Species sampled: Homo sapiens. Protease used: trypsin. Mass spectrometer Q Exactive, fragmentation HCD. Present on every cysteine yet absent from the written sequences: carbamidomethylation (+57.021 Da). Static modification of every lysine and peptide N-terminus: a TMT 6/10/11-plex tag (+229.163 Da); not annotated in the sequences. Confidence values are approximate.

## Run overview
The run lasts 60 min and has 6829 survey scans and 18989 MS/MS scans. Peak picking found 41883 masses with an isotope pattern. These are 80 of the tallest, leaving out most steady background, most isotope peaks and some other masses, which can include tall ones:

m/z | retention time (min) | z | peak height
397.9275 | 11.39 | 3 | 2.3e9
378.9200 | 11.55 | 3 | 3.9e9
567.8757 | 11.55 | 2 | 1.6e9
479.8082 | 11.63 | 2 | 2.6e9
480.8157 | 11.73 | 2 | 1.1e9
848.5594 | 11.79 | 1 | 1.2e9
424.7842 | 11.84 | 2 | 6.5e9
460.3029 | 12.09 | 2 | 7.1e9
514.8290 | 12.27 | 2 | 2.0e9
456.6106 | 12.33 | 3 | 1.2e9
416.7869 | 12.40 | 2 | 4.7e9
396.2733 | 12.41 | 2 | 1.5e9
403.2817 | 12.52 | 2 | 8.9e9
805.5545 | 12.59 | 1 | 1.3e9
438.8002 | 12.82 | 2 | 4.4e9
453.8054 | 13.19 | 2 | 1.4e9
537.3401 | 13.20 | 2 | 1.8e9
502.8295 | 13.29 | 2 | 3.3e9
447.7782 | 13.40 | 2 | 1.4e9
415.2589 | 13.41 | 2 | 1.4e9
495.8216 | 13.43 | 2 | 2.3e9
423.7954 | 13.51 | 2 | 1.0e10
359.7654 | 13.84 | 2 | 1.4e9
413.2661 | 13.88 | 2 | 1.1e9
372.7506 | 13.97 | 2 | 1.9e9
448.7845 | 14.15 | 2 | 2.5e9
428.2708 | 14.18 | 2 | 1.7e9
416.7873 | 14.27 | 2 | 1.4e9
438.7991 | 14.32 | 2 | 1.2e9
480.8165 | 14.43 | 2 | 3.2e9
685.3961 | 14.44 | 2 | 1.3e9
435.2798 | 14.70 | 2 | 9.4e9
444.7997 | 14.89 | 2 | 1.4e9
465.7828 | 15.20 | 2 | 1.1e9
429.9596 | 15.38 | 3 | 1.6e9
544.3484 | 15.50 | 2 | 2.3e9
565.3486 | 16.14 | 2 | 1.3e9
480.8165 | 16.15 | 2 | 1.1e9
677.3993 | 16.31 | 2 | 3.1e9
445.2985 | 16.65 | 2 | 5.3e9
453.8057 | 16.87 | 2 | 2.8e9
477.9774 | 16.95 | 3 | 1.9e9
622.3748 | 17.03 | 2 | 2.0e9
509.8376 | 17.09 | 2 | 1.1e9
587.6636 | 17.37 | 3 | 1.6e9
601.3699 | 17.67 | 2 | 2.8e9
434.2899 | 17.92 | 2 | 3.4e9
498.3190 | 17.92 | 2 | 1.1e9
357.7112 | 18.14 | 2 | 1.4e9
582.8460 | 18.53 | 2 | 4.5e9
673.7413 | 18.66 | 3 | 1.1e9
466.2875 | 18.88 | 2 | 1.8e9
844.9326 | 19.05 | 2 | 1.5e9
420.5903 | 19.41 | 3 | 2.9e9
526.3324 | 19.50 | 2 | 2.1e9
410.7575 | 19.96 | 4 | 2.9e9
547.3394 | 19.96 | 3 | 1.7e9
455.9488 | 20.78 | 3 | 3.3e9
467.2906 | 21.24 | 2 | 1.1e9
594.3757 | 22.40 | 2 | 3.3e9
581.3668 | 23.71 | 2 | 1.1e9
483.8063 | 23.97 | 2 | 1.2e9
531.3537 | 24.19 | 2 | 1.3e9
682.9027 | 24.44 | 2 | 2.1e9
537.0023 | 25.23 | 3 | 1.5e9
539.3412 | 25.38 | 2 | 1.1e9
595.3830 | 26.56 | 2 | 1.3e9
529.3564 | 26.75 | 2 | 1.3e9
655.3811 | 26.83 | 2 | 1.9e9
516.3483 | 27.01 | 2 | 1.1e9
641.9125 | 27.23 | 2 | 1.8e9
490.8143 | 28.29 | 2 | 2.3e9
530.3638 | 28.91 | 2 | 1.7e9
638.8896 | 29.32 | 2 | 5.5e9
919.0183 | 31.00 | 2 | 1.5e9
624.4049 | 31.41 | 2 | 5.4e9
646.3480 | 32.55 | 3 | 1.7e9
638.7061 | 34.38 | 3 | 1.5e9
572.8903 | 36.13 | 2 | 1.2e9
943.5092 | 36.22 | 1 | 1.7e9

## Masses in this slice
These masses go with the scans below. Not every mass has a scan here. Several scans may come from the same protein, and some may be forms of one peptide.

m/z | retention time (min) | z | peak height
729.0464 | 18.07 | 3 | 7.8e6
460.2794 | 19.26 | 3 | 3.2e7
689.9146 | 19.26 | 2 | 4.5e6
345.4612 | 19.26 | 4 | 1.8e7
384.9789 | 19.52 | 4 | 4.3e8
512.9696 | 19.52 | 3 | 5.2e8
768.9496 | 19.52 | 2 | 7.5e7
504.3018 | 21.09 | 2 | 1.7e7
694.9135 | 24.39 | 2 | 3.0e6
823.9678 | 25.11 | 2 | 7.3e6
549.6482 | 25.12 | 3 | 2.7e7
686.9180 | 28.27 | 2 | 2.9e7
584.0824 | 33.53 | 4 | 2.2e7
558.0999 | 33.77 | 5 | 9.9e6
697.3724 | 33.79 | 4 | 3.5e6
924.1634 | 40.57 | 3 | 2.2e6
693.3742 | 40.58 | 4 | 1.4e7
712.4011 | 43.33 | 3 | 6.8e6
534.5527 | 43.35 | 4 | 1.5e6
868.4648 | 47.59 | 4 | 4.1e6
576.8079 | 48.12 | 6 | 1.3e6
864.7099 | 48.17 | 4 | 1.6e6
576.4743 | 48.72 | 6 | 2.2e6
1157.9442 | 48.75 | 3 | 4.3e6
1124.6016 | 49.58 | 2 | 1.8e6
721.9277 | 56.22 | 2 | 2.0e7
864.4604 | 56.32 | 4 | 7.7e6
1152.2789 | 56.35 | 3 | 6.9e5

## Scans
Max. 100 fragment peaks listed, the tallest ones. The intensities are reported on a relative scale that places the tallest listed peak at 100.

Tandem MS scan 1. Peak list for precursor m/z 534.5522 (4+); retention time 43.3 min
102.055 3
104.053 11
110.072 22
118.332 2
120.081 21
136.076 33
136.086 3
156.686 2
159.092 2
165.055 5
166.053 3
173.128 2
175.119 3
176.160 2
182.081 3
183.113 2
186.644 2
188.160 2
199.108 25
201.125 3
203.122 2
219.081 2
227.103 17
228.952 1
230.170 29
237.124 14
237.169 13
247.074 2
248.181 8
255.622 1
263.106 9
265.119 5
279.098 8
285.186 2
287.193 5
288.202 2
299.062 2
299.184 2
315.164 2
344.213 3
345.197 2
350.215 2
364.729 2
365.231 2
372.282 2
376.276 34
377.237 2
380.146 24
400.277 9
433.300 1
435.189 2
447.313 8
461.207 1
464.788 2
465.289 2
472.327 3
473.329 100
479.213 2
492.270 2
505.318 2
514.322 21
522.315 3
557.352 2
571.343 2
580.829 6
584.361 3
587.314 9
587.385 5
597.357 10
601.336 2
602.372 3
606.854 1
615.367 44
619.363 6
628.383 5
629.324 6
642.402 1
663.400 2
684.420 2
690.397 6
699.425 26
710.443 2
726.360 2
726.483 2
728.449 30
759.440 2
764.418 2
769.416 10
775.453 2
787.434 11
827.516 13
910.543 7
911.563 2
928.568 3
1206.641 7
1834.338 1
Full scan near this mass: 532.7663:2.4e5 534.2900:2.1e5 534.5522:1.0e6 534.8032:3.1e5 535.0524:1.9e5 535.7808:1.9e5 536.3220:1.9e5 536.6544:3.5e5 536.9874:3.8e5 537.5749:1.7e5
Possible identities: {"GINTLVTYDMVPEPK": "99%"}
Protein: Cytochrome c oxidase subunit 5A, mitochondrial (COX5A, P20674)
Annotated peaks:
- y(1), 376.276
- y(2), 473.329
- y(2)++, 237.169
- y(3), 602.372
- y(4), 699.425
- y(4)++, 350.215
- b(1), 287.193
- b(2), 400.277
- b(3), 514.322
- b(4), 615.367
- b(5), 728.449
- b(6), 827.516
- b(7), 928.568
- y(3)-H2O, 584.361
- b(4)-H2O, 597.357
- b(5)-H2O, 710.443
- a(2), 372.282
- int VT-CO, 173.128
- int VT-H2O, 183.113
- int PE-CO, 199.108
- int VT, 201.125
- int DM-CO, 219.081
- int PE, 227.103
- int TY-CO, 237.124
- int DM, 247.074
- int TY, 265.119
- int YD, 279.098
- int TYD, 380.146
- int VTYD, 479.213
- E immonium, 102.055
- M immonium, 104.053
- Y immonium, 136.076
- whole tag, 230.170

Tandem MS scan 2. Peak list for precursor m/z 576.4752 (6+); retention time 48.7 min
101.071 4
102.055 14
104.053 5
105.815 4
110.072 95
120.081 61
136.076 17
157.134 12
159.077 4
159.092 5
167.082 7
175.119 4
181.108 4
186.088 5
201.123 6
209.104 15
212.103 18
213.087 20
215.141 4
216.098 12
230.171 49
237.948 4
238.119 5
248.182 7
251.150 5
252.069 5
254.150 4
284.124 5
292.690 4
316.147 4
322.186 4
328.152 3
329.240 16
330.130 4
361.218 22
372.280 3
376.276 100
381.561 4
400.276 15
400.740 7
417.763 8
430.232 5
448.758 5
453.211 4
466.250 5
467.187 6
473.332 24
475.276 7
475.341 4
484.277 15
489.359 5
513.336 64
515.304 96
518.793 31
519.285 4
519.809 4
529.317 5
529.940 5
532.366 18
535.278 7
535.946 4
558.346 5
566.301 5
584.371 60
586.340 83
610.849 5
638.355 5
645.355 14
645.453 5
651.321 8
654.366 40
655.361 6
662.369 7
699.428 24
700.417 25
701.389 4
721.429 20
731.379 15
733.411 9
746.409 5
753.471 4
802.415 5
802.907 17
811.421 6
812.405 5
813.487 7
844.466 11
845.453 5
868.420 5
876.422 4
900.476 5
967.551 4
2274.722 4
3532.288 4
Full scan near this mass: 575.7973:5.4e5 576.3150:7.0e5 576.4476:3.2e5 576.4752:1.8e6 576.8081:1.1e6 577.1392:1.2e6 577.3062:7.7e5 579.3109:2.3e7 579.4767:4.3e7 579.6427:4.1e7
Possible identities: {"VADALTN(-nh3)AVAHVDDM(ox)PNALSALSDLHAHK": "30%", "VADALTN(-nh3)AVAHVDDMP(ox)NALSALSDLHAHK": "5%"}
Positional isomers that this scan does not fully resolve.
Protein: Hemoglobin subunit alpha (HBA1, P69905) (or a close relative), if the peptide is right
Annotated peaks, assuming the first:
- y(1), 376.276
- y(2), 513.336
- y(3), 584.371
- y(3)++, 292.690
- y(4), 721.429
- y(4)++, 361.218
- y(5)++, 417.763
- y(6)++, 475.276
- y(7)++, 518.793
- y(9)++, 610.849
- y(10)++, 654.366
- b(1), 329.240
- b(2), 400.276
- b(3), 515.304
- b(4), 586.340
- b(5), 699.428
- b(11)++, 638.355
- b(14)++, 802.907
- b(15)++, 876.422
- y(10)-H2O++, 645.355
- a(2), 372.280
- a(4), 558.346
- int SA, 159.077
- int AH-CO, 181.108
- int NA, 186.088
- int LS, 201.123
- int AH, 209.104
- int PN, 212.103
- int LT, 215.141
- int LH, 251.150
- int LHA, 322.186
- int VDD, 330.130
- int SDLH, 453.211
- int HVDD, 467.187
- M immonium, 104.053
- H immonium, 110.072
- whole tag, 230.171

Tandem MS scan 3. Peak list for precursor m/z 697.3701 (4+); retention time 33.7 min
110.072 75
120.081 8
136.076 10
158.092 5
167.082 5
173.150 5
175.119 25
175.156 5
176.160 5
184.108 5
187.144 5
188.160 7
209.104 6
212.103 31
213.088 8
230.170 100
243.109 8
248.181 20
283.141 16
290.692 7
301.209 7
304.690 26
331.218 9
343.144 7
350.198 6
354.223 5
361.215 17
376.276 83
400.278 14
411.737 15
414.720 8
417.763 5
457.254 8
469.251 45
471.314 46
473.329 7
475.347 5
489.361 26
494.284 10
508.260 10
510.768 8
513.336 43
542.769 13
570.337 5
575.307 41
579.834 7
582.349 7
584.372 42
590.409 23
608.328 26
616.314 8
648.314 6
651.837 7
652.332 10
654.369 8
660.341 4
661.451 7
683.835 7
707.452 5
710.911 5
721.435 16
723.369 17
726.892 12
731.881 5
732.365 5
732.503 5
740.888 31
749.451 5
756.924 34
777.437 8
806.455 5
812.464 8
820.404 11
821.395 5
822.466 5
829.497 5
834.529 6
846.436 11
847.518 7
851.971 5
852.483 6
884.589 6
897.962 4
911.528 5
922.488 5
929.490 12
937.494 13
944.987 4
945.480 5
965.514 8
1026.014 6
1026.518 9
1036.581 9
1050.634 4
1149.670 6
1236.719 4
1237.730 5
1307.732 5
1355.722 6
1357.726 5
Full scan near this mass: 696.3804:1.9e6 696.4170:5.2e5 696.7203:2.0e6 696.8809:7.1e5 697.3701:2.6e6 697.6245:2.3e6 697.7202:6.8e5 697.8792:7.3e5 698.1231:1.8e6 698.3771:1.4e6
Possible identities: {"AVAHVDDM(ox)PNALSALSDLHAHK": "98%"}
Protein: Hemoglobin subunit alpha (HBA1, P69905) (or a close relative)
Annotated peaks:
- y(1), 376.276
- y(2), 513.336
- y(3), 584.372
- y(4), 721.435
- y(4)++, 361.215
- y(5)++, 417.763
- y(7), 1036.581
- y(8), 1149.670
- y(10), 1307.732
- y(10)++, 654.369
- y(11)++, 710.911
- y(14)++, 851.971
- b(1), 301.209
- b(2), 400.278
- b(3), 471.314
- b(4)++, 304.690
- b(5)++, 354.223
- b(6), 822.466
- b(6)++, 411.737
- b(7), 937.494
- b(7)++, 469.251
- b(8)++, 542.769
- b(10)++, 648.314
- b(11)++, 683.835
- prec+++, 929.490
- int PN-CO, 184.108
- int AH, 209.104
- int PN, 212.103
- int PNA, 283.141
- H immonium, 110.072
- whole tag, 230.170

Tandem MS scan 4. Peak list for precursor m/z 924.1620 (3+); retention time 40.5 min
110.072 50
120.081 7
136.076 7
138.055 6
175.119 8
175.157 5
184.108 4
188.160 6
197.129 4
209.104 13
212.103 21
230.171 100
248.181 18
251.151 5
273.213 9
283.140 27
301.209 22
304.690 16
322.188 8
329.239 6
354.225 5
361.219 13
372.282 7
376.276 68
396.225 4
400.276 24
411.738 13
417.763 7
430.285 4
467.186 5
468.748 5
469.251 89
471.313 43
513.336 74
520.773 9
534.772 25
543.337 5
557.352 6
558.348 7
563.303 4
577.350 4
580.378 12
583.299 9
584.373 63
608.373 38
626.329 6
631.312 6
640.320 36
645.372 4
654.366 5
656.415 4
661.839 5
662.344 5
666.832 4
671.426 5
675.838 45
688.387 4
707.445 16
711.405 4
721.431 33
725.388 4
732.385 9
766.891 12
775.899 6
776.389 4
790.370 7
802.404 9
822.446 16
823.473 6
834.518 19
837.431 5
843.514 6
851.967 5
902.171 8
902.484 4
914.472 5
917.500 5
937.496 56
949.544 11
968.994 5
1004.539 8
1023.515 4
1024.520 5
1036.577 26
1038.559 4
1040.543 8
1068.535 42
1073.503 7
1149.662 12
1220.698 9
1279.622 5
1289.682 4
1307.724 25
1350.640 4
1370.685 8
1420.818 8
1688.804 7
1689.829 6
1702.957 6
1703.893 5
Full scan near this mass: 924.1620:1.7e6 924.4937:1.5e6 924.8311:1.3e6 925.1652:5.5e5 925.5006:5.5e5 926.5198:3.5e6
Against scan 3, this peptide measures about 15.99 Da lighter. The peaks in common include scan 3's y(3), y(4), y(4)++, y(5)++, y(7), y(8), y(10) and y(10)++. Shifted by that mass, divided by the ion's charge: that scan's b(8)++ to 534.772, b(10)++ to 640.320, b(11)++ to 675.838.
Possible identities: {"AVAHVDDMPNALSALSDLHAHK": "99%"}
Protein: Hemoglobin subunit alpha (HBA1, P69905) (or a close relative)
Annotated peaks:
- y(1), 376.276
- y(2), 513.336
- y(3), 584.373
- y(4), 721.431
- y(4)++, 361.219
- y(5), 834.518
- y(5)++, 417.763
- y(6), 949.544
- y(7), 1036.577
- y(8), 1149.662
- y(9), 1220.698
- y(10), 1307.724
- y(10)++, 654.366
- y(11), 1420.818
- y(14), 1702.957
- y(15)++, 917.500
- b(1), 301.209
- b(2), 400.276
- b(3), 471.313
- b(4), 608.373
- b(4)++, 304.690
- b(5), 707.445
- b(5)++, 354.225
- b(6)++, 411.738
- b(7), 937.496
- b(7)++, 469.251
- b(8), 1068.535
- b(8)++, 534.772
- b(9)++, 583.299
- b(10), 1279.622
- b(10)++, 640.320
- b(11)++, 675.838
- b(12)++, 732.385
- b(13)++, 775.899
- b(17)++, 968.994
- y(17)-H2O++, 1023.515
- b(10)-H2O++, 631.312
- b(11)-H2O++, 666.832
- b(13)-H2O++, 766.891
- b(14)-H2O++, 802.404
- a(1), 273.213
- a(2), 372.282
- a(4), 580.378
- a(8), 1040.543
- int PN-CO, 184.108
- int AH, 209.104
- int PN, 212.103
- int LH, 251.151
- int PNA, 283.140
- int LHA, 322.188
- int PNAL, 396.225
- int HVDD, 467.186
- H immonium, 110.072
- whole tag, 230.171

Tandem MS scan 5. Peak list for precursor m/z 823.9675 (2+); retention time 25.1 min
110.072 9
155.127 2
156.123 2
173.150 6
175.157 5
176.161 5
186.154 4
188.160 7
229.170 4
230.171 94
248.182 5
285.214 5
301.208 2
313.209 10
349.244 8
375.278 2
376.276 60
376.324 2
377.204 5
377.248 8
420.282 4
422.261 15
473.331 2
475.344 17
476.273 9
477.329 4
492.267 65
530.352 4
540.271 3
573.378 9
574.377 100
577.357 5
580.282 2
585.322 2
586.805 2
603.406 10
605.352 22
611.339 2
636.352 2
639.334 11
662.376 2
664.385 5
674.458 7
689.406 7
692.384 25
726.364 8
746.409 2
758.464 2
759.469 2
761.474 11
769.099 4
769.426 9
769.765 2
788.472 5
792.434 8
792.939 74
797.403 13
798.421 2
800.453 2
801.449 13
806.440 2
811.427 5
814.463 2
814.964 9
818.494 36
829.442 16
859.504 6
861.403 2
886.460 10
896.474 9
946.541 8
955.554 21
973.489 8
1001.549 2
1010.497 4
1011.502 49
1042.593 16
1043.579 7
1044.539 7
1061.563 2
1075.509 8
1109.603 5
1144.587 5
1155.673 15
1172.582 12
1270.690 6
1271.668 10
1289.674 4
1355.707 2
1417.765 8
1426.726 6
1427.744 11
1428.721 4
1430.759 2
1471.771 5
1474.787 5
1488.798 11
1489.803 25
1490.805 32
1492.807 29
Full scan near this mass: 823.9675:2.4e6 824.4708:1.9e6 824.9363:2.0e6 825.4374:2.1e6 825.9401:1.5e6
Possible identities: {"FDLSHGSAQVK": "99%"}
Protein: Hemoglobin subunit alpha (HBA1, P69905) (or a close relative)
Annotated peaks:
- y(1), 376.276
- y(2), 475.344
- y(3), 603.406
- y(5), 761.474
- y(6), 818.494
- y(7), 955.554
- y(8), 1042.593
- y(9), 1155.673
- y(10), 1270.690
- b(2), 492.267
- b(3), 605.352
- b(4), 692.384
- b(5), 829.442
- b(6), 886.460
- b(7), 973.489
- b(8), 1044.539
- b(9), 1172.582
- b(9)++, 586.805
- b(10), 1271.668
- b(5)-H2O, 811.427
- a(1), 349.244
- a(3), 577.357
- a(4), 664.385
- a(5), 801.449
- prec-H2O++, 814.964
- H immonium, 110.072
- whole tag, 230.171

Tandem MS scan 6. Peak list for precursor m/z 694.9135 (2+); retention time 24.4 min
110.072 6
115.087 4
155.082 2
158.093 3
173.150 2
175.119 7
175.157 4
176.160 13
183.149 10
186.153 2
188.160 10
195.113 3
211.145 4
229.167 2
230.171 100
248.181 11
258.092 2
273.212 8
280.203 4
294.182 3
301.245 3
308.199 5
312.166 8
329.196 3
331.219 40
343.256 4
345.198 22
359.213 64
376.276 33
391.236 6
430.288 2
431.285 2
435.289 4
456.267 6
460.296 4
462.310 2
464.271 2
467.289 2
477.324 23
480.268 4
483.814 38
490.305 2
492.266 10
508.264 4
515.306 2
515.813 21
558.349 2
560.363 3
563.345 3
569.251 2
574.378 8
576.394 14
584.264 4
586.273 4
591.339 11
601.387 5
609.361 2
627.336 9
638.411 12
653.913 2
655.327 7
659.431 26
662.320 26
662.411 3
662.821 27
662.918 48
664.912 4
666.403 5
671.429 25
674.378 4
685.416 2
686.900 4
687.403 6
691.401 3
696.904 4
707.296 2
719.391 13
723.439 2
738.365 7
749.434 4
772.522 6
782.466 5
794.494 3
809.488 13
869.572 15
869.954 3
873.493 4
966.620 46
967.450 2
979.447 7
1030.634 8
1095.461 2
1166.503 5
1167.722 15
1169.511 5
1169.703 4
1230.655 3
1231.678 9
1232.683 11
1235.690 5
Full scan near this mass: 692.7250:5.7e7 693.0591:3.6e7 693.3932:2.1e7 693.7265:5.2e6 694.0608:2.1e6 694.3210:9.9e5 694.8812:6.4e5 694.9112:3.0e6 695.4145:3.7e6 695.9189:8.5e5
Possible identities: {"EPPIM(ox)VTK": "98%"}
Protein: Myosin-binding protein C, slow-type (MYBPC1, Q00872)
Annotated peaks:
- y(1), 376.276
- y(2), 477.324
- y(3), 576.394
- y(6)++, 467.289
- y(7)++, 515.813
- b(1), 359.213
- b(2), 456.267
- b(4), 666.403
- y(2)-NH3, 460.296
- y(4)-CH4SO, 659.431
- y(6)-CH4SO, 869.572
- y(6)-CH4SO++, 435.289
- y(7)-CH4SO, 966.620
- y(7)-CH4SO++, 483.814
- a(1), 331.219
- a(4), 638.411
- prec-CH4SO++, 662.918
- int PPI, 308.199
- whole tag, 230.171

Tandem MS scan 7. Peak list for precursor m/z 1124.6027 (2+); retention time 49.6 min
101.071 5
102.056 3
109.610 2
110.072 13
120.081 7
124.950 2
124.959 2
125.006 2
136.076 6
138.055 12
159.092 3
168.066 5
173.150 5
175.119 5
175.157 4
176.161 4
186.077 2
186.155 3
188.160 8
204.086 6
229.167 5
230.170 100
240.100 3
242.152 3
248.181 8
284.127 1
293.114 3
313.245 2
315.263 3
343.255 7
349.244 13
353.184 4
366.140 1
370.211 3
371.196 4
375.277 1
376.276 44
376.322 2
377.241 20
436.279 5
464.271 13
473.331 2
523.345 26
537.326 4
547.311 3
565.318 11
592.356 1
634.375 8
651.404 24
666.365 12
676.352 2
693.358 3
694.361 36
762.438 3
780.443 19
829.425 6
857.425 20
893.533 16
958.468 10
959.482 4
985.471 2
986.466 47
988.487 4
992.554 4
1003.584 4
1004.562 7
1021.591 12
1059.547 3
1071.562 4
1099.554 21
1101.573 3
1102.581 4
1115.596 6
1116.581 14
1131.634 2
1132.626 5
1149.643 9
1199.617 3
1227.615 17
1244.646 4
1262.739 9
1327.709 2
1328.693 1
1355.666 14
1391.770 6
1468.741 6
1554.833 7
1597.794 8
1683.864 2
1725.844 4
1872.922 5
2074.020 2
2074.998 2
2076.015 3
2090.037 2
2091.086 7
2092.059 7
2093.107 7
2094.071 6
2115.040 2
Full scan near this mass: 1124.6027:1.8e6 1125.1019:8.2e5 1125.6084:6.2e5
Possible identities: {"FSTEYELQQLEQFK": "99%"}
Protein: Aminopeptidase N (ANPEP, P15144)
Annotated peaks:
- y(1), 376.276
- y(2), 523.345
- y(3), 651.404
- y(4), 780.443
- y(5), 893.533
- y(6), 1021.591
- y(7), 1149.643
- y(8), 1262.739
- y(9), 1391.770
- y(10), 1554.833
- y(11), 1683.864
- b(1), 377.241
- b(2), 464.271
- b(3), 565.318
- b(4), 694.361
- b(5), 857.425
- b(6), 986.466
- b(7), 1099.554
- b(8), 1227.615
- b(9), 1355.666
- b(10), 1468.741
- b(11), 1597.794
- b(12), 1725.844
- b(13), 1872.922
- y(3)-NH3, 634.375
- y(4)-H2O, 762.438
- y(6)-H2O, 1003.584
- y(6)-NH3, 1004.562
- y(7)-H2O, 1131.634
- y(7)-NH3, 1132.626
- b(3)-H2O, 547.311
- b(4)-H2O, 676.352
- a(1), 349.244
- a(2), 436.279
- a(3), 537.326
- a(4), 666.365
- a(5), 829.425
- a(6), 958.468
- a(7), 1071.562
- a(8), 1199.617
- prec-H2O++, 1115.596
- int LQ, 242.152
- int EY, 293.114
- int LQQ, 370.211
- Q immonium, 101.071
- E immonium, 102.056
- F immonium, 120.081
- Y immonium, 136.076
- whole tag, 230.170

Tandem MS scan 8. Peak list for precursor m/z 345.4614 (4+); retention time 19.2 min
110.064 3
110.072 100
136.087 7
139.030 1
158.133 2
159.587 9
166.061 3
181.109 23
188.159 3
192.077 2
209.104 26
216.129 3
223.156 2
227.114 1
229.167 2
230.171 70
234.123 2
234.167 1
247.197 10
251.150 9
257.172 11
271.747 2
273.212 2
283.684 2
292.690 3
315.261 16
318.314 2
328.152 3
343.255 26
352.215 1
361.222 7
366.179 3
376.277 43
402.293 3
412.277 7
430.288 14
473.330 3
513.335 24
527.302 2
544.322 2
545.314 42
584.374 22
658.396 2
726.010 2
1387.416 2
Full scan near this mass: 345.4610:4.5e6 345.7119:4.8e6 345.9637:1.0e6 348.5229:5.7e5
Compared with scan 4, this peptide measures about 1391.65 Da lighter. Shared peaks include scan 4's y(1), y(2), y(3) and y(4)++.
Possible identities: {"LSDLHAHK": "99%"}
Protein: Hemoglobin subunit alpha (HBA1, P69905) (or a close relative)
Annotated peaks:
- y(1), 376.277
- y(2), 513.335
- y(2)++, 257.172
- y(3), 584.374
- y(3)++, 292.690
- y(4)++, 361.222
- b(1), 343.255
- b(2), 430.288
- b(3), 545.314
- b(4), 658.396
- b(2)-H2O, 412.277
- b(3)-H2O, 527.302
- a(1), 315.261
- a(2), 402.293
- int HA-CO, 181.109
- int HA, 209.104
- int LH-CO, 223.156
- int LH, 251.150
- int DLH, 366.179
- H immonium, 110.072
- whole tag, 230.171

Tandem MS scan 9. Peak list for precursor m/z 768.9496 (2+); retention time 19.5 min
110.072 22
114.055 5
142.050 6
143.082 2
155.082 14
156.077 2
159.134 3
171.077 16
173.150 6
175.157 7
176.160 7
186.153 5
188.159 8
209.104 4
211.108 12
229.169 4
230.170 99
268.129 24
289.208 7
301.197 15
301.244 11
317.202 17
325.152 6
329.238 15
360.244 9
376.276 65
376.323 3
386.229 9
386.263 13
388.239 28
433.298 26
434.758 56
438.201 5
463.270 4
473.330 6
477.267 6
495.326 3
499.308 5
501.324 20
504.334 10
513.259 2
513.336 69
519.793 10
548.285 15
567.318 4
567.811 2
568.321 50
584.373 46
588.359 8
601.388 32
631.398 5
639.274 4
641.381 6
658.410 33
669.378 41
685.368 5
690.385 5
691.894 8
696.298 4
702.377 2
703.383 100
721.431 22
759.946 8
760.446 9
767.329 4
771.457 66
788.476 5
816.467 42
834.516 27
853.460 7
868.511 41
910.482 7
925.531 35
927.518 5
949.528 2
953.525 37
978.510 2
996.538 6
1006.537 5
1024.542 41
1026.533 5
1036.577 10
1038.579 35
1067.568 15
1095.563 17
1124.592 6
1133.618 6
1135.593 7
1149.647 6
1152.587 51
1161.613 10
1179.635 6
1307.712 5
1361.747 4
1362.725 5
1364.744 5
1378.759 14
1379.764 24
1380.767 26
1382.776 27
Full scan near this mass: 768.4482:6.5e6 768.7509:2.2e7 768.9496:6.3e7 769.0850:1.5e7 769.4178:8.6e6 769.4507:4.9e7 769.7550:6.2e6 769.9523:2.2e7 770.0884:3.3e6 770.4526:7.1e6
Relative to scan 8, the neutral mass is about 158.07 Da heavier. The peaks in common include scan 8's y(1), y(2) and y(3). Shifted by that mass: scan 8's b(1) to 501.324 (b(3) here), b(2) to 588.359 (b(4) here), b(3) to 703.383 (b(5) here), b(4) to 816.467 (b(6) here).
Possible identities: {"SALSDLHAHK": "99%"}
Protein: Hemoglobin subunit alpha (HBA1, P69905) (or a close relative)
Annotated peaks:
- y(1), 376.276
- y(2), 513.336
- y(3), 584.373
- y(4), 721.431
- y(5), 834.516
- y(7), 1036.577
- b(1), 317.202
- b(2), 388.239
- b(3), 501.324
- b(4), 588.359
- b(5), 703.383
- b(6), 816.467
- b(7), 953.525
- b(7)++, 477.267
- b(9), 1161.613
- y(2)-H2O, 495.326
- b(5)-H2O, 685.368
- a(1), 289.208
- a(2), 360.244
- a(3), 473.330
- a(6), 788.476
- a(7), 925.531
- prec-H2O++, 759.946
- H immonium, 110.072
- whole tag, 230.170
- prec-H2O++ 13C, 760.446

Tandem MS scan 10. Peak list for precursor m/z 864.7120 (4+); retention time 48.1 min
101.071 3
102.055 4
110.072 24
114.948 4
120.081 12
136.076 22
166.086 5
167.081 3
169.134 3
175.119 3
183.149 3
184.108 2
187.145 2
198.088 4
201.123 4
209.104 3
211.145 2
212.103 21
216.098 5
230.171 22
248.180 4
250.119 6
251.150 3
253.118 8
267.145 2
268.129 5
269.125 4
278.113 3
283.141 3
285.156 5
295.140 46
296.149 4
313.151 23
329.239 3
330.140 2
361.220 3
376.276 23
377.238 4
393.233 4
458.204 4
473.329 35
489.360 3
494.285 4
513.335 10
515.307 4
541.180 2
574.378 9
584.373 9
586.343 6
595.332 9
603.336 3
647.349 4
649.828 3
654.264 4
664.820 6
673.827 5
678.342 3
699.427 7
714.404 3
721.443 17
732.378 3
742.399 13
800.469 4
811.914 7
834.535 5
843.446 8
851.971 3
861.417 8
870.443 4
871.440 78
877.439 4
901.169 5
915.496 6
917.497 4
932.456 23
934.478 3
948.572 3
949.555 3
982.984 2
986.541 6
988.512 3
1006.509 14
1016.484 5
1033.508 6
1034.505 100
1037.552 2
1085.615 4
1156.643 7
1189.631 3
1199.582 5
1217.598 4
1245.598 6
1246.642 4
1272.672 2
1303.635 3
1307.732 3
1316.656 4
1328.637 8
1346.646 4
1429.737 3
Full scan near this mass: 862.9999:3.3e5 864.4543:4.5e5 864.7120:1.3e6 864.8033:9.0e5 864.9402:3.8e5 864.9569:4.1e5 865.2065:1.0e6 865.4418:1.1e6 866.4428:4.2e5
Compared with scan 4, this peptide measures about 685.35 Da heavier. Recurring here: that scan's y(1), y(2), y(3), y(4), y(4)++, y(6), y(10) and y(15)++. Shifted by that mass, divided by the ion's charge: that scan's b(2) to 1085.615 (b(9) here), b(3) to 1156.643 (b(10) here), b(7)++ to 811.914 (b(14)++ here), b(8)++ to 877.439 (b(15)++ here), b(10)++ to 982.984 (b(17)++ here).
Possible identities: {"VADALTN(deam)AVAHVDDMPNALSALSDLHAHK": "90%"}
Protein: Hemoglobin subunit alpha (HBA1, P69905) (or a close relative)
Annotated peaks:
- y(1), 376.276
- y(2), 513.335
- y(3), 584.373
- y(4), 721.443
- y(4)++, 361.220
- y(6), 949.555
- y(10), 1307.732
- y(14)++, 851.971
- y(15)++, 917.497
- b(1), 329.239
- b(3), 515.307
- b(4), 586.343
- b(5), 699.427
- b(6), 800.469
- b(7), 915.496
- b(8), 986.541
- b(9), 1085.615
- b(10), 1156.643
- b(11)++, 647.349
- b(14)++, 811.914
- b(15)++, 877.439
- b(17)++, 982.984
- int PNA, 283.141
- H immonium, 110.072
- whole tag, 230.171

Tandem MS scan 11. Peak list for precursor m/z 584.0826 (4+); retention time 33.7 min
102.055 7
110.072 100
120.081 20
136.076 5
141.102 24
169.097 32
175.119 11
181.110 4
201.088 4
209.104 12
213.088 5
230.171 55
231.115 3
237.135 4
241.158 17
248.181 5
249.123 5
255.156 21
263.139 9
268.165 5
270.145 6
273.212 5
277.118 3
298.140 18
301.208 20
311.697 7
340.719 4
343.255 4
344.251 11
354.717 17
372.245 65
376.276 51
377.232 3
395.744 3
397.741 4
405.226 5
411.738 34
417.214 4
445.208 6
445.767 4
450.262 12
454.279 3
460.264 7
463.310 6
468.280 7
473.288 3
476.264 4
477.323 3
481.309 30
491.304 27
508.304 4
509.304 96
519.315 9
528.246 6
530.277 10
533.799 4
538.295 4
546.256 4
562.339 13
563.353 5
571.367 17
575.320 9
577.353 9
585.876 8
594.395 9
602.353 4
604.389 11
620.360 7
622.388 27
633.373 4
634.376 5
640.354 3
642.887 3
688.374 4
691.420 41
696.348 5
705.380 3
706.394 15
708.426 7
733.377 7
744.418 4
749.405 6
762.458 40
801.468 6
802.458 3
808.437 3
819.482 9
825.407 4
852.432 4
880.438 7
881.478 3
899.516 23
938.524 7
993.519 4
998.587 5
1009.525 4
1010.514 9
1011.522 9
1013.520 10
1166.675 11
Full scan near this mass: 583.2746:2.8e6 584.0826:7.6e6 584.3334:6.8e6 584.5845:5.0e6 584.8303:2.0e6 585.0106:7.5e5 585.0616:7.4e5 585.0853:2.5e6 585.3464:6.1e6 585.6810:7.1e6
Possible identities: {"AAHLPAEFTPAVHASLDK": "99%"}
Protein: Hemoglobin subunit alpha (HBA1, P69905) (or a close relative)
Annotated peaks:
- y(1), 376.276
- y(2), 491.304
- y(3), 604.389
- y(4), 691.420
- y(5), 762.458
- y(6), 899.516
- y(6)++, 450.262
- y(7), 998.587
- y(9), 1166.675
- b(1), 301.208
- b(2), 372.245
- b(3), 509.304
- b(3)++, 255.156
- b(4), 622.388
- b(4)++, 311.697
- b(6)++, 395.744
- b(7)++, 460.264
- b(8)++, 533.799
- y(2)-H2O, 473.288
- b(9)-H2O++, 575.320
- a(1), 273.212
- a(2), 344.251
- a(3), 481.309
- a(4), 594.395
- int PA-CO, 141.102
- int PA, 169.097
- int AH-CO, 181.110
- int AE, 201.088
- int AH, 209.104
- int FT-H2O, 231.115
- int VH, 237.135
- int FT, 249.123
- int PAV, 268.165
- int TPA, 270.145
- int EF, 277.118
- int PAE, 298.140
- int PAVH, 405.226
- int FTPA, 417.214
- int PAEF, 445.208
- int PAVHA, 476.264
- int PAEFT, 546.256
- E immonium, 102.055
- H immonium, 110.072
- F immonium, 120.081
- whole tag, 230.171

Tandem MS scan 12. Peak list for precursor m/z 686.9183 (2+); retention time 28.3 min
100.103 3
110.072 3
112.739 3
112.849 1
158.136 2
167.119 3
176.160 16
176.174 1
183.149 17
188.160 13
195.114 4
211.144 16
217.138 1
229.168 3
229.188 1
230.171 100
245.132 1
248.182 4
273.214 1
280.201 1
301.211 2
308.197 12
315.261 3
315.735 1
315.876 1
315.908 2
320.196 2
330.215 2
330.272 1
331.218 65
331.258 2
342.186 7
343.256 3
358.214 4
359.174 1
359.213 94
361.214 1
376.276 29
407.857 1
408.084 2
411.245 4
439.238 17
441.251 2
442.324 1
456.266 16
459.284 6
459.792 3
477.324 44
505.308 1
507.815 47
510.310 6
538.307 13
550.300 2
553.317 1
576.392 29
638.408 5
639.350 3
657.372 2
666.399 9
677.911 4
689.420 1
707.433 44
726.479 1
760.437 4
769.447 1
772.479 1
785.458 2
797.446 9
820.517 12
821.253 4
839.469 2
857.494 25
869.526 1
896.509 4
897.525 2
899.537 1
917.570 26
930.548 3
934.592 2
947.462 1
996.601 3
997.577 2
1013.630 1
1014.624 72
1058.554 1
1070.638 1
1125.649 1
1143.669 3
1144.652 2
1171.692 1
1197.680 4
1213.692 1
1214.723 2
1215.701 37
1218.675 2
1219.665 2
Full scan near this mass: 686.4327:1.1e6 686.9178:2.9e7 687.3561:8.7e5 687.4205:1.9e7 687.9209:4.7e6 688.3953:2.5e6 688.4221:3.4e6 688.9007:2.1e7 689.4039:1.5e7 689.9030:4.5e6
Against scan 6, the neutral mass is about 15.99 Da lighter. The peaks in common include scan 6's b(1), b(2), b(4), y(1), y(2) and y(3). Shifted by that mass, divided by the ion's charge: that scan's y(6)++ to 459.284, y(7)++ to 507.815.
Possible identities: {"EPPIMVTK": "99%"}
Protein: Myosin-binding protein C, slow-type (MYBPC1, Q00872)
Annotated peaks:
- y(1), 376.276
- y(2), 477.324
- y(3), 576.392
- y(4), 707.433
- y(5), 820.517
- y(6), 917.570
- y(6)++, 459.284
- y(7), 1014.624
- y(7)++, 507.815
- b(1), 359.213
- b(2), 456.266
- b(3), 553.317
- b(4), 666.399
- b(5), 797.446
- b(6), 896.509
- y(4)-H2O, 689.420
- a(1), 331.218
- a(4), 638.408
- a(5), 769.447
- prec-H2O++, 677.911
- int PP-CO, 167.119
- int PI-CO, 183.149
- int PP, 195.114
- int PI, 211.144
- int IM-CO, 217.138
- int IM, 245.132
- int PPI, 308.197
- int PIM, 342.186
- int PPIM, 439.238
- int PIMV, 441.251
- int PPIMV, 538.307
- int PPIMVT, 639.350
- whole tag, 230.171

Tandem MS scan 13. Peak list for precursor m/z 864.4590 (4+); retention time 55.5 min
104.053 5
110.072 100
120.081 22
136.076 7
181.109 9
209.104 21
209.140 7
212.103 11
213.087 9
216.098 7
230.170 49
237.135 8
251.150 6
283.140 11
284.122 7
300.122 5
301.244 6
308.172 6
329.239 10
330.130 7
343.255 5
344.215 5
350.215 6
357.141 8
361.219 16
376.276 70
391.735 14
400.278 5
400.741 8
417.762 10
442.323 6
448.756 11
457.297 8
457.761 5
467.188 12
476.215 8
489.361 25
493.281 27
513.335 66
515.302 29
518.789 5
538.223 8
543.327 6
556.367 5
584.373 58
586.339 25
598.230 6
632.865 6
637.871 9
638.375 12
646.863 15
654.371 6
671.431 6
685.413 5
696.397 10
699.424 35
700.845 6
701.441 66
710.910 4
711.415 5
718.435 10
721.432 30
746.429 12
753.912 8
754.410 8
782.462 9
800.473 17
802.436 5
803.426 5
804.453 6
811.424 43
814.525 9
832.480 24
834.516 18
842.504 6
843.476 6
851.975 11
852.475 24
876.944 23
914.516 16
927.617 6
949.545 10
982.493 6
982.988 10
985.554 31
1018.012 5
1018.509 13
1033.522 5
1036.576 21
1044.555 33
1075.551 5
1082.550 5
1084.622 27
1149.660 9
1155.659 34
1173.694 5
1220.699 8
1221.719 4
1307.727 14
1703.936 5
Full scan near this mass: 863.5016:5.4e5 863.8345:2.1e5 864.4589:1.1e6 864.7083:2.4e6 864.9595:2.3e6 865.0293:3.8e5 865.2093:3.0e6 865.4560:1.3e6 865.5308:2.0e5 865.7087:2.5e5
Relative to scan 10, this peptide measures about 1.01 Da lighter. Shared peaks include scan 10's y(1), y(2), y(3), y(4), y(4)++, y(6), y(10) and y(14)++. Moved by the same mass, divided by the ion's charge: that scan's b(9) to 1084.622, b(14)++ to 811.424, b(15)++ to 876.944, b(17)++ to 982.493.
Possible identities: {"VADALTNAVAHVDDMPNALSALSDLHAHK": "99%"}
Protein: Hemoglobin subunit alpha (HBA1, P69905) (or a close relative)
Annotated peaks:
- y(1), 376.276
- y(2), 513.335
- y(3), 584.373
- y(4), 721.432
- y(4)++, 361.219
- y(5), 834.516
- y(5)++, 417.762
- y(6), 949.545
- y(7), 1036.576
- y(7)++, 518.789
- y(8), 1149.660
- y(9), 1220.699
- y(10), 1307.727
- y(10)++, 654.371
- y(11)++, 710.910
- y(12)++, 746.429
- y(14)++, 851.975
- b(1), 329.239
- b(2), 400.278
- b(3), 515.302
- b(4), 586.339
- b(5), 699.424
- b(6), 800.473
- b(7), 914.516
- b(8), 985.554
- b(9), 1084.622
- b(10), 1155.659
- b(11)++, 646.863
- b(12)++, 696.397
- b(13)++, 753.912
- b(14)++, 811.424
- b(15)++, 876.944
- b(17)++, 982.493
- b(18)++, 1018.012
- b(6)-H2O, 782.462
- a(1), 301.244
- a(5), 671.431
- int AH-CO, 181.109
- int AH, 209.104
- int HV-CO, 209.140
- int PN, 212.103
- int TN, 216.098
- int HV, 237.135
- int LH, 251.150
- int PNA, 283.140
- int VAH, 308.172
- int VDD, 330.130
- int HVDD, 467.188
- M immonium, 104.053
- H immonium, 110.072
- whole tag, 230.170
- y(11)++ 13C, 711.415
- b(13)++ 13C, 754.410
- b(17)++ 13C, 982.988
- b(18)++ 13C, 1018.509

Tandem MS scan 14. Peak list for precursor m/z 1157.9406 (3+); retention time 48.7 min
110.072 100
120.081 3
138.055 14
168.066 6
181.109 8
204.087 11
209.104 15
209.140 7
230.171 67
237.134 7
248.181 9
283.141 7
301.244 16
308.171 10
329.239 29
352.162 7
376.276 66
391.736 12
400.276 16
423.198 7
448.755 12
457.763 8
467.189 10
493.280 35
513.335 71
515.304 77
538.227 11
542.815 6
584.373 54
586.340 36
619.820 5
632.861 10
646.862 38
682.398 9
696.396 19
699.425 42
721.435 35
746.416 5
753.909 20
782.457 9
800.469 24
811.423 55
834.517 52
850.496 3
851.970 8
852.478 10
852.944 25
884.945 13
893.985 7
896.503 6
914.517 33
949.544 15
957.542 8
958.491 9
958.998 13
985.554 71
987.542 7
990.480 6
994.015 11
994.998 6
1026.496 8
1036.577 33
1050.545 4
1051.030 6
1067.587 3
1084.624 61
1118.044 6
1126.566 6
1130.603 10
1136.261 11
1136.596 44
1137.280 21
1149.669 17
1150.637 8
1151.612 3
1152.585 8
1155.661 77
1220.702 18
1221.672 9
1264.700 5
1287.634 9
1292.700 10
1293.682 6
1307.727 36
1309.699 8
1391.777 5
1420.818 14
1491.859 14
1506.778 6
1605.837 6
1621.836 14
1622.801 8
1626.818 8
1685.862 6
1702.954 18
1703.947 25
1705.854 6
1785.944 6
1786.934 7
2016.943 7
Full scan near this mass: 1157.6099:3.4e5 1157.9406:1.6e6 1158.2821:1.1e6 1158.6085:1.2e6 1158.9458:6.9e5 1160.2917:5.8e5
Compared with scan 10, the neutral mass is about 15.98 Da heavier. Shared peaks include scan 10's b(5), b(6), y(1), y(2), y(3), y(4), y(6) and y(10).
Possible identities: {"VADALTNAVAHVDDM(ox)PN(deam)ALSALSDLHAHK": "70%", "VADALTNAVAHVDDM(ox)PNALSALSDLHAHK with an M+1 precursor": "25%"}
The extra dalton could be deamidation or an isotope peak.
Protein: Hemoglobin subunit alpha (HBA1, P69905) (or a close relative)
Annotated peaks, assuming the first:
- y(1), 376.276
- y(2), 513.335
- y(3), 584.373
- y(4), 721.435
- y(5), 834.517
- y(6), 949.544
- y(7), 1036.577
- y(8), 1149.669
- y(9), 1220.702
- y(10), 1307.727
- y(11), 1420.818
- y(12), 1491.859
- y(14), 1703.947
- y(14)++, 852.478
- b(1), 329.239
- b(2), 400.276
- b(3), 515.304
- b(4), 586.340
- b(5), 699.425
- b(6), 800.469
- b(7), 914.517
- b(8), 985.554
- b(9), 1084.624
- b(10), 1155.661
- b(11)++, 646.862
- b(12), 1391.777
- b(12)++, 696.396
- b(13)++, 753.909
- b(14), 1621.836
- b(14)++, 811.423
- b(15)++, 884.945
- b(18)++, 1026.496
- b(20)++, 1126.566
- b(6)-H2O, 782.457
- b(7)-H2O, 896.503
- b(9)-NH3, 1067.587
- b(20)-NH3++, 1118.044
- a(1), 301.244
- int AH-CO, 181.109
- int AH, 209.104
- int HV-CO, 209.140
- int HV, 237.134
- int VAH, 308.171
- int HVD, 352.162
- int AHVD, 423.198
- int HVDD, 467.189
- H immonium, 110.072
- whole tag, 230.171

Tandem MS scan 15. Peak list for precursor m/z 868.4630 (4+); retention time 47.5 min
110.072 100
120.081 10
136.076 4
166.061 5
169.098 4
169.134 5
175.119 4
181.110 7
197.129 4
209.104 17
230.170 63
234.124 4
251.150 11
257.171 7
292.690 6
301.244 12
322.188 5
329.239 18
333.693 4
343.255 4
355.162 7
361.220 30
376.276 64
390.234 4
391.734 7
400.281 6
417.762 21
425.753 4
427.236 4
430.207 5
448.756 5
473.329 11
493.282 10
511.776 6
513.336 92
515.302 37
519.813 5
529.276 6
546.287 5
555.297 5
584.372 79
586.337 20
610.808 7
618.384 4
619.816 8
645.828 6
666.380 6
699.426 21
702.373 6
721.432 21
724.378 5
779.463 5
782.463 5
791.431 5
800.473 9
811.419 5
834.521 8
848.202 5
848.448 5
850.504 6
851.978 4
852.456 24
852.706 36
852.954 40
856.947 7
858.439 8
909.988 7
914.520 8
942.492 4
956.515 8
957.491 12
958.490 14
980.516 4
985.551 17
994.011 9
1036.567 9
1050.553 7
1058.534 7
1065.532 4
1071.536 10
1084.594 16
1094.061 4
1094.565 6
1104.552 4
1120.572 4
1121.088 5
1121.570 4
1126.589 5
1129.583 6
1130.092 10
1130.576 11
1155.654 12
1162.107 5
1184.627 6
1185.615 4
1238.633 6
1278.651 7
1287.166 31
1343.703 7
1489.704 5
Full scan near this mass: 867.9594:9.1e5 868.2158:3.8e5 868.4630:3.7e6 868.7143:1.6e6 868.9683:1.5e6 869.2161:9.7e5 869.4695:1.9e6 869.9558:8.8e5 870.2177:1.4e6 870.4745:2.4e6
Compared with scan 13, the neutral mass is about 16.02 Da heavier. Shared peaks include that scan's y(2), y(3), y(4), y(4)++, y(5), y(5)++, y(7) and y(14)++.
Possible identities: {"VADALTNAVAHVDDM(ox)PNALSALSDLHAHK": "99%"}
Protein: Hemoglobin subunit alpha (HBA1, P69905) (or a close relative)
Annotated peaks:
- y(1), 376.276
- y(2), 513.336
- y(2)++, 257.171
- y(3), 584.372
- y(3)++, 292.690
- y(4), 721.432
- y(4)++, 361.220
- y(5), 834.521
- y(5)++, 417.762
- y(7), 1036.567
- y(14)++, 851.978
- b(1), 329.239
- b(2), 400.281
- b(3), 515.302
- b(4), 586.337
- b(5), 699.426
- b(6), 800.473
- b(7), 914.520
- b(8), 985.551
- b(10), 1155.654
- b(14)++, 811.419
- b(6)-H2O, 782.463
- a(1), 301.244
- prec-CH4SO++++, 852.456
- int AH-CO, 181.110
- int AH, 209.104
- int LH, 251.150
- int LHA, 322.188
- H immonium, 110.072
- whole tag, 230.170
- prec-CH4SO++++ 13C, 852.706
- prec-CH4SO++++ 13C2, 852.954

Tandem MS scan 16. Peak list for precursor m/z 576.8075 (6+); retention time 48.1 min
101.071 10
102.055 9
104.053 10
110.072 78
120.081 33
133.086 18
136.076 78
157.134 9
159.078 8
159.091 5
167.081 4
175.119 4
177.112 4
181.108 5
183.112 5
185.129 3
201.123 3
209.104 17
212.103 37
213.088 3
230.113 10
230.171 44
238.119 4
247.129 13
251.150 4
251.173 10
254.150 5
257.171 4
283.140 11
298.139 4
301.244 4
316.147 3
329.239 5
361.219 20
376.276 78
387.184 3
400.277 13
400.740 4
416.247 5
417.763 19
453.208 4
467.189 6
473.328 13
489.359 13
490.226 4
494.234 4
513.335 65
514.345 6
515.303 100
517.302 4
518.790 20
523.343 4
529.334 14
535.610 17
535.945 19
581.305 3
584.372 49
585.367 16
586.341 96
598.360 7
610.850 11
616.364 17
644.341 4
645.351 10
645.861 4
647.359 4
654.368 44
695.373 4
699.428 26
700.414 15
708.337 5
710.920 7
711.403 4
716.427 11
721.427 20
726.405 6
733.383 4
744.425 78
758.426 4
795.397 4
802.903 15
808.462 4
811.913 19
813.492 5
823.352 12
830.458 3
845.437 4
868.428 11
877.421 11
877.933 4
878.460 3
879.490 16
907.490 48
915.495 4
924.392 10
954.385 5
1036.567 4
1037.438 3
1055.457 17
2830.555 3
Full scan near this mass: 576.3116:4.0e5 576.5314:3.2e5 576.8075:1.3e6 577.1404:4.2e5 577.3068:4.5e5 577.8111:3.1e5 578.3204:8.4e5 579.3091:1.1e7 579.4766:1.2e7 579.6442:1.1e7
Same neutral mass as scan 10, at another charge and at about the same time. The peaks in common include that scan's b(7), b(11)++, b(14)++, y(1), y(2), y(3), y(4) and y(4)++.
Possible identities: {"VADALTN(deam)AVAHVDDMPNALSALSDLHAHK": "99%"}
Protein: Hemoglobin subunit alpha (HBA1, P69905) (or a close relative)
Annotated peaks:
- y(1), 376.276
- y(2), 513.335
- y(2)++, 257.171
- y(3), 584.372
- y(4), 721.427
- y(4)++, 361.219
- y(5)++, 417.763
- y(7), 1036.567
- y(7)++, 518.790
- y(9)++, 610.850
- y(10)++, 654.368
- y(11)++, 710.920
- b(1), 329.239
- b(2), 400.277
- b(3), 515.303
- b(4), 586.341
- b(5), 699.428
- b(7), 915.495
- b(11)++, 647.359
- b(14)++, 811.913
- y(10)-NH3++, 645.861
- b(14)-H2O++, 802.903
- b(15)-H2O++, 868.428
- a(1), 301.244
- int AL-CO, 157.134
- int SA, 159.078
- int AH-CO, 181.108
- int LS-H2O, 183.112
- int AL, 185.129
- int LS, 201.123
- int AH, 209.104
- int PN, 212.103
- int LH, 251.150
- int PNA, 283.140
- int TN(deam)AV, 387.184
- int SDLH, 453.208
- int HVDD, 467.189
- M immonium, 104.053
- H immonium, 110.072
- whole tag, 230.171

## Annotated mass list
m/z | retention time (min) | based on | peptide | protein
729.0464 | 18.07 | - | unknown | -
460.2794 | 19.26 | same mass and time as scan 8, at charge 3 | LSDLHAHK | HBA1 (or a close relative)
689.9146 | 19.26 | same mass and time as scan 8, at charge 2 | LSDLHAHK | HBA1 (or a close relative)
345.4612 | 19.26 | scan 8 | LSDLHAHK | HBA1 (or a close relative)
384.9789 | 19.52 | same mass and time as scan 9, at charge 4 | SALSDLHAHK | HBA1 (or a close relative)
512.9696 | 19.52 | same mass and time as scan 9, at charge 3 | SALSDLHAHK | HBA1 (or a close relative)
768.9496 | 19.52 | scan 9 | SALSDLHAHK | HBA1 (or a close relative)
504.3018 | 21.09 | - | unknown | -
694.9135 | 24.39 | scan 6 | EPPIM(ox)VTK | MYBPC1
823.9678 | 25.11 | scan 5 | FDLSHGSAQVK | HBA1 (or a close relative)
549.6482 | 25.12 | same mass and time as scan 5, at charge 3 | FDLSHGSAQVK | HBA1 (or a close relative)
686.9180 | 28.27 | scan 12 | EPPIMVTK | MYBPC1
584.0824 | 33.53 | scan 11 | AAHLPAEFTPAVHASLDK | HBA1 (or a close relative)
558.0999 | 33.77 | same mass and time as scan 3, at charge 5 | AVAHVDDM(ox)PNALSALSDLHAHK | HBA1 (or a close relative)
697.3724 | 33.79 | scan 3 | AVAHVDDM(ox)PNALSALSDLHAHK | HBA1 (or a close relative)
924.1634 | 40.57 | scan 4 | AVAHVDDMPNALSALSDLHAHK | HBA1 (or a close relative)
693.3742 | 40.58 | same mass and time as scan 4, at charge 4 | AVAHVDDMPNALSALSDLHAHK | HBA1 (or a close relative)
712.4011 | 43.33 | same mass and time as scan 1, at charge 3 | GINTLVTYDMVPEPK | COX5A
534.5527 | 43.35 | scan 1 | GINTLVTYDMVPEPK | COX5A
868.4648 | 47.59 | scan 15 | VADALTNAVAHVDDM(ox)PNALSALSDLHAHK | HBA1 (or a close relative)
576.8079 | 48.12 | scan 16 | VADALTN(deam)AVAHVDDMPNALSALSDLHAHK | HBA1 (or a close relative)
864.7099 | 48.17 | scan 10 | VADALTN(deam)AVAHVDDMPNALSALSDLHAHK | HBA1 (or a close relative)
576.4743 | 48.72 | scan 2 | VADALTN(-nh3)AVAHVDDM(ox)PNALSALSDLHAHK (only a guess) | HBA1 (or a close relative), if the peptide is right
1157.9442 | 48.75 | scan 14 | VADALTNAVAHVDDM(ox)PN(deam)ALSALSDLHAHK (uncertain) | HBA1 (or a close relative)
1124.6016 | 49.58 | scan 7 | FSTEYELQQLEQFK | ANPEP
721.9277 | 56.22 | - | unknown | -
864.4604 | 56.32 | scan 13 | VADALTNAVAHVDDMPNALSALSDLHAHK | HBA1 (or a close relative)
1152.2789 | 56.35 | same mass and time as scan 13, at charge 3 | VADALTNAVAHVDDMPNALSALSDLHAHK | HBA1 (or a close relative)

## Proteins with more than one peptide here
- Scans 3, 4, 5, 8, 9, 10, 11, 13, 14, 15 and 16: 6 peptides of Hemoglobin subunit alpha (HBA1, P69905). These scans cover residues 47-57, 63-91 and 111-128 of its 142 residues. Scan 2 may belong here too.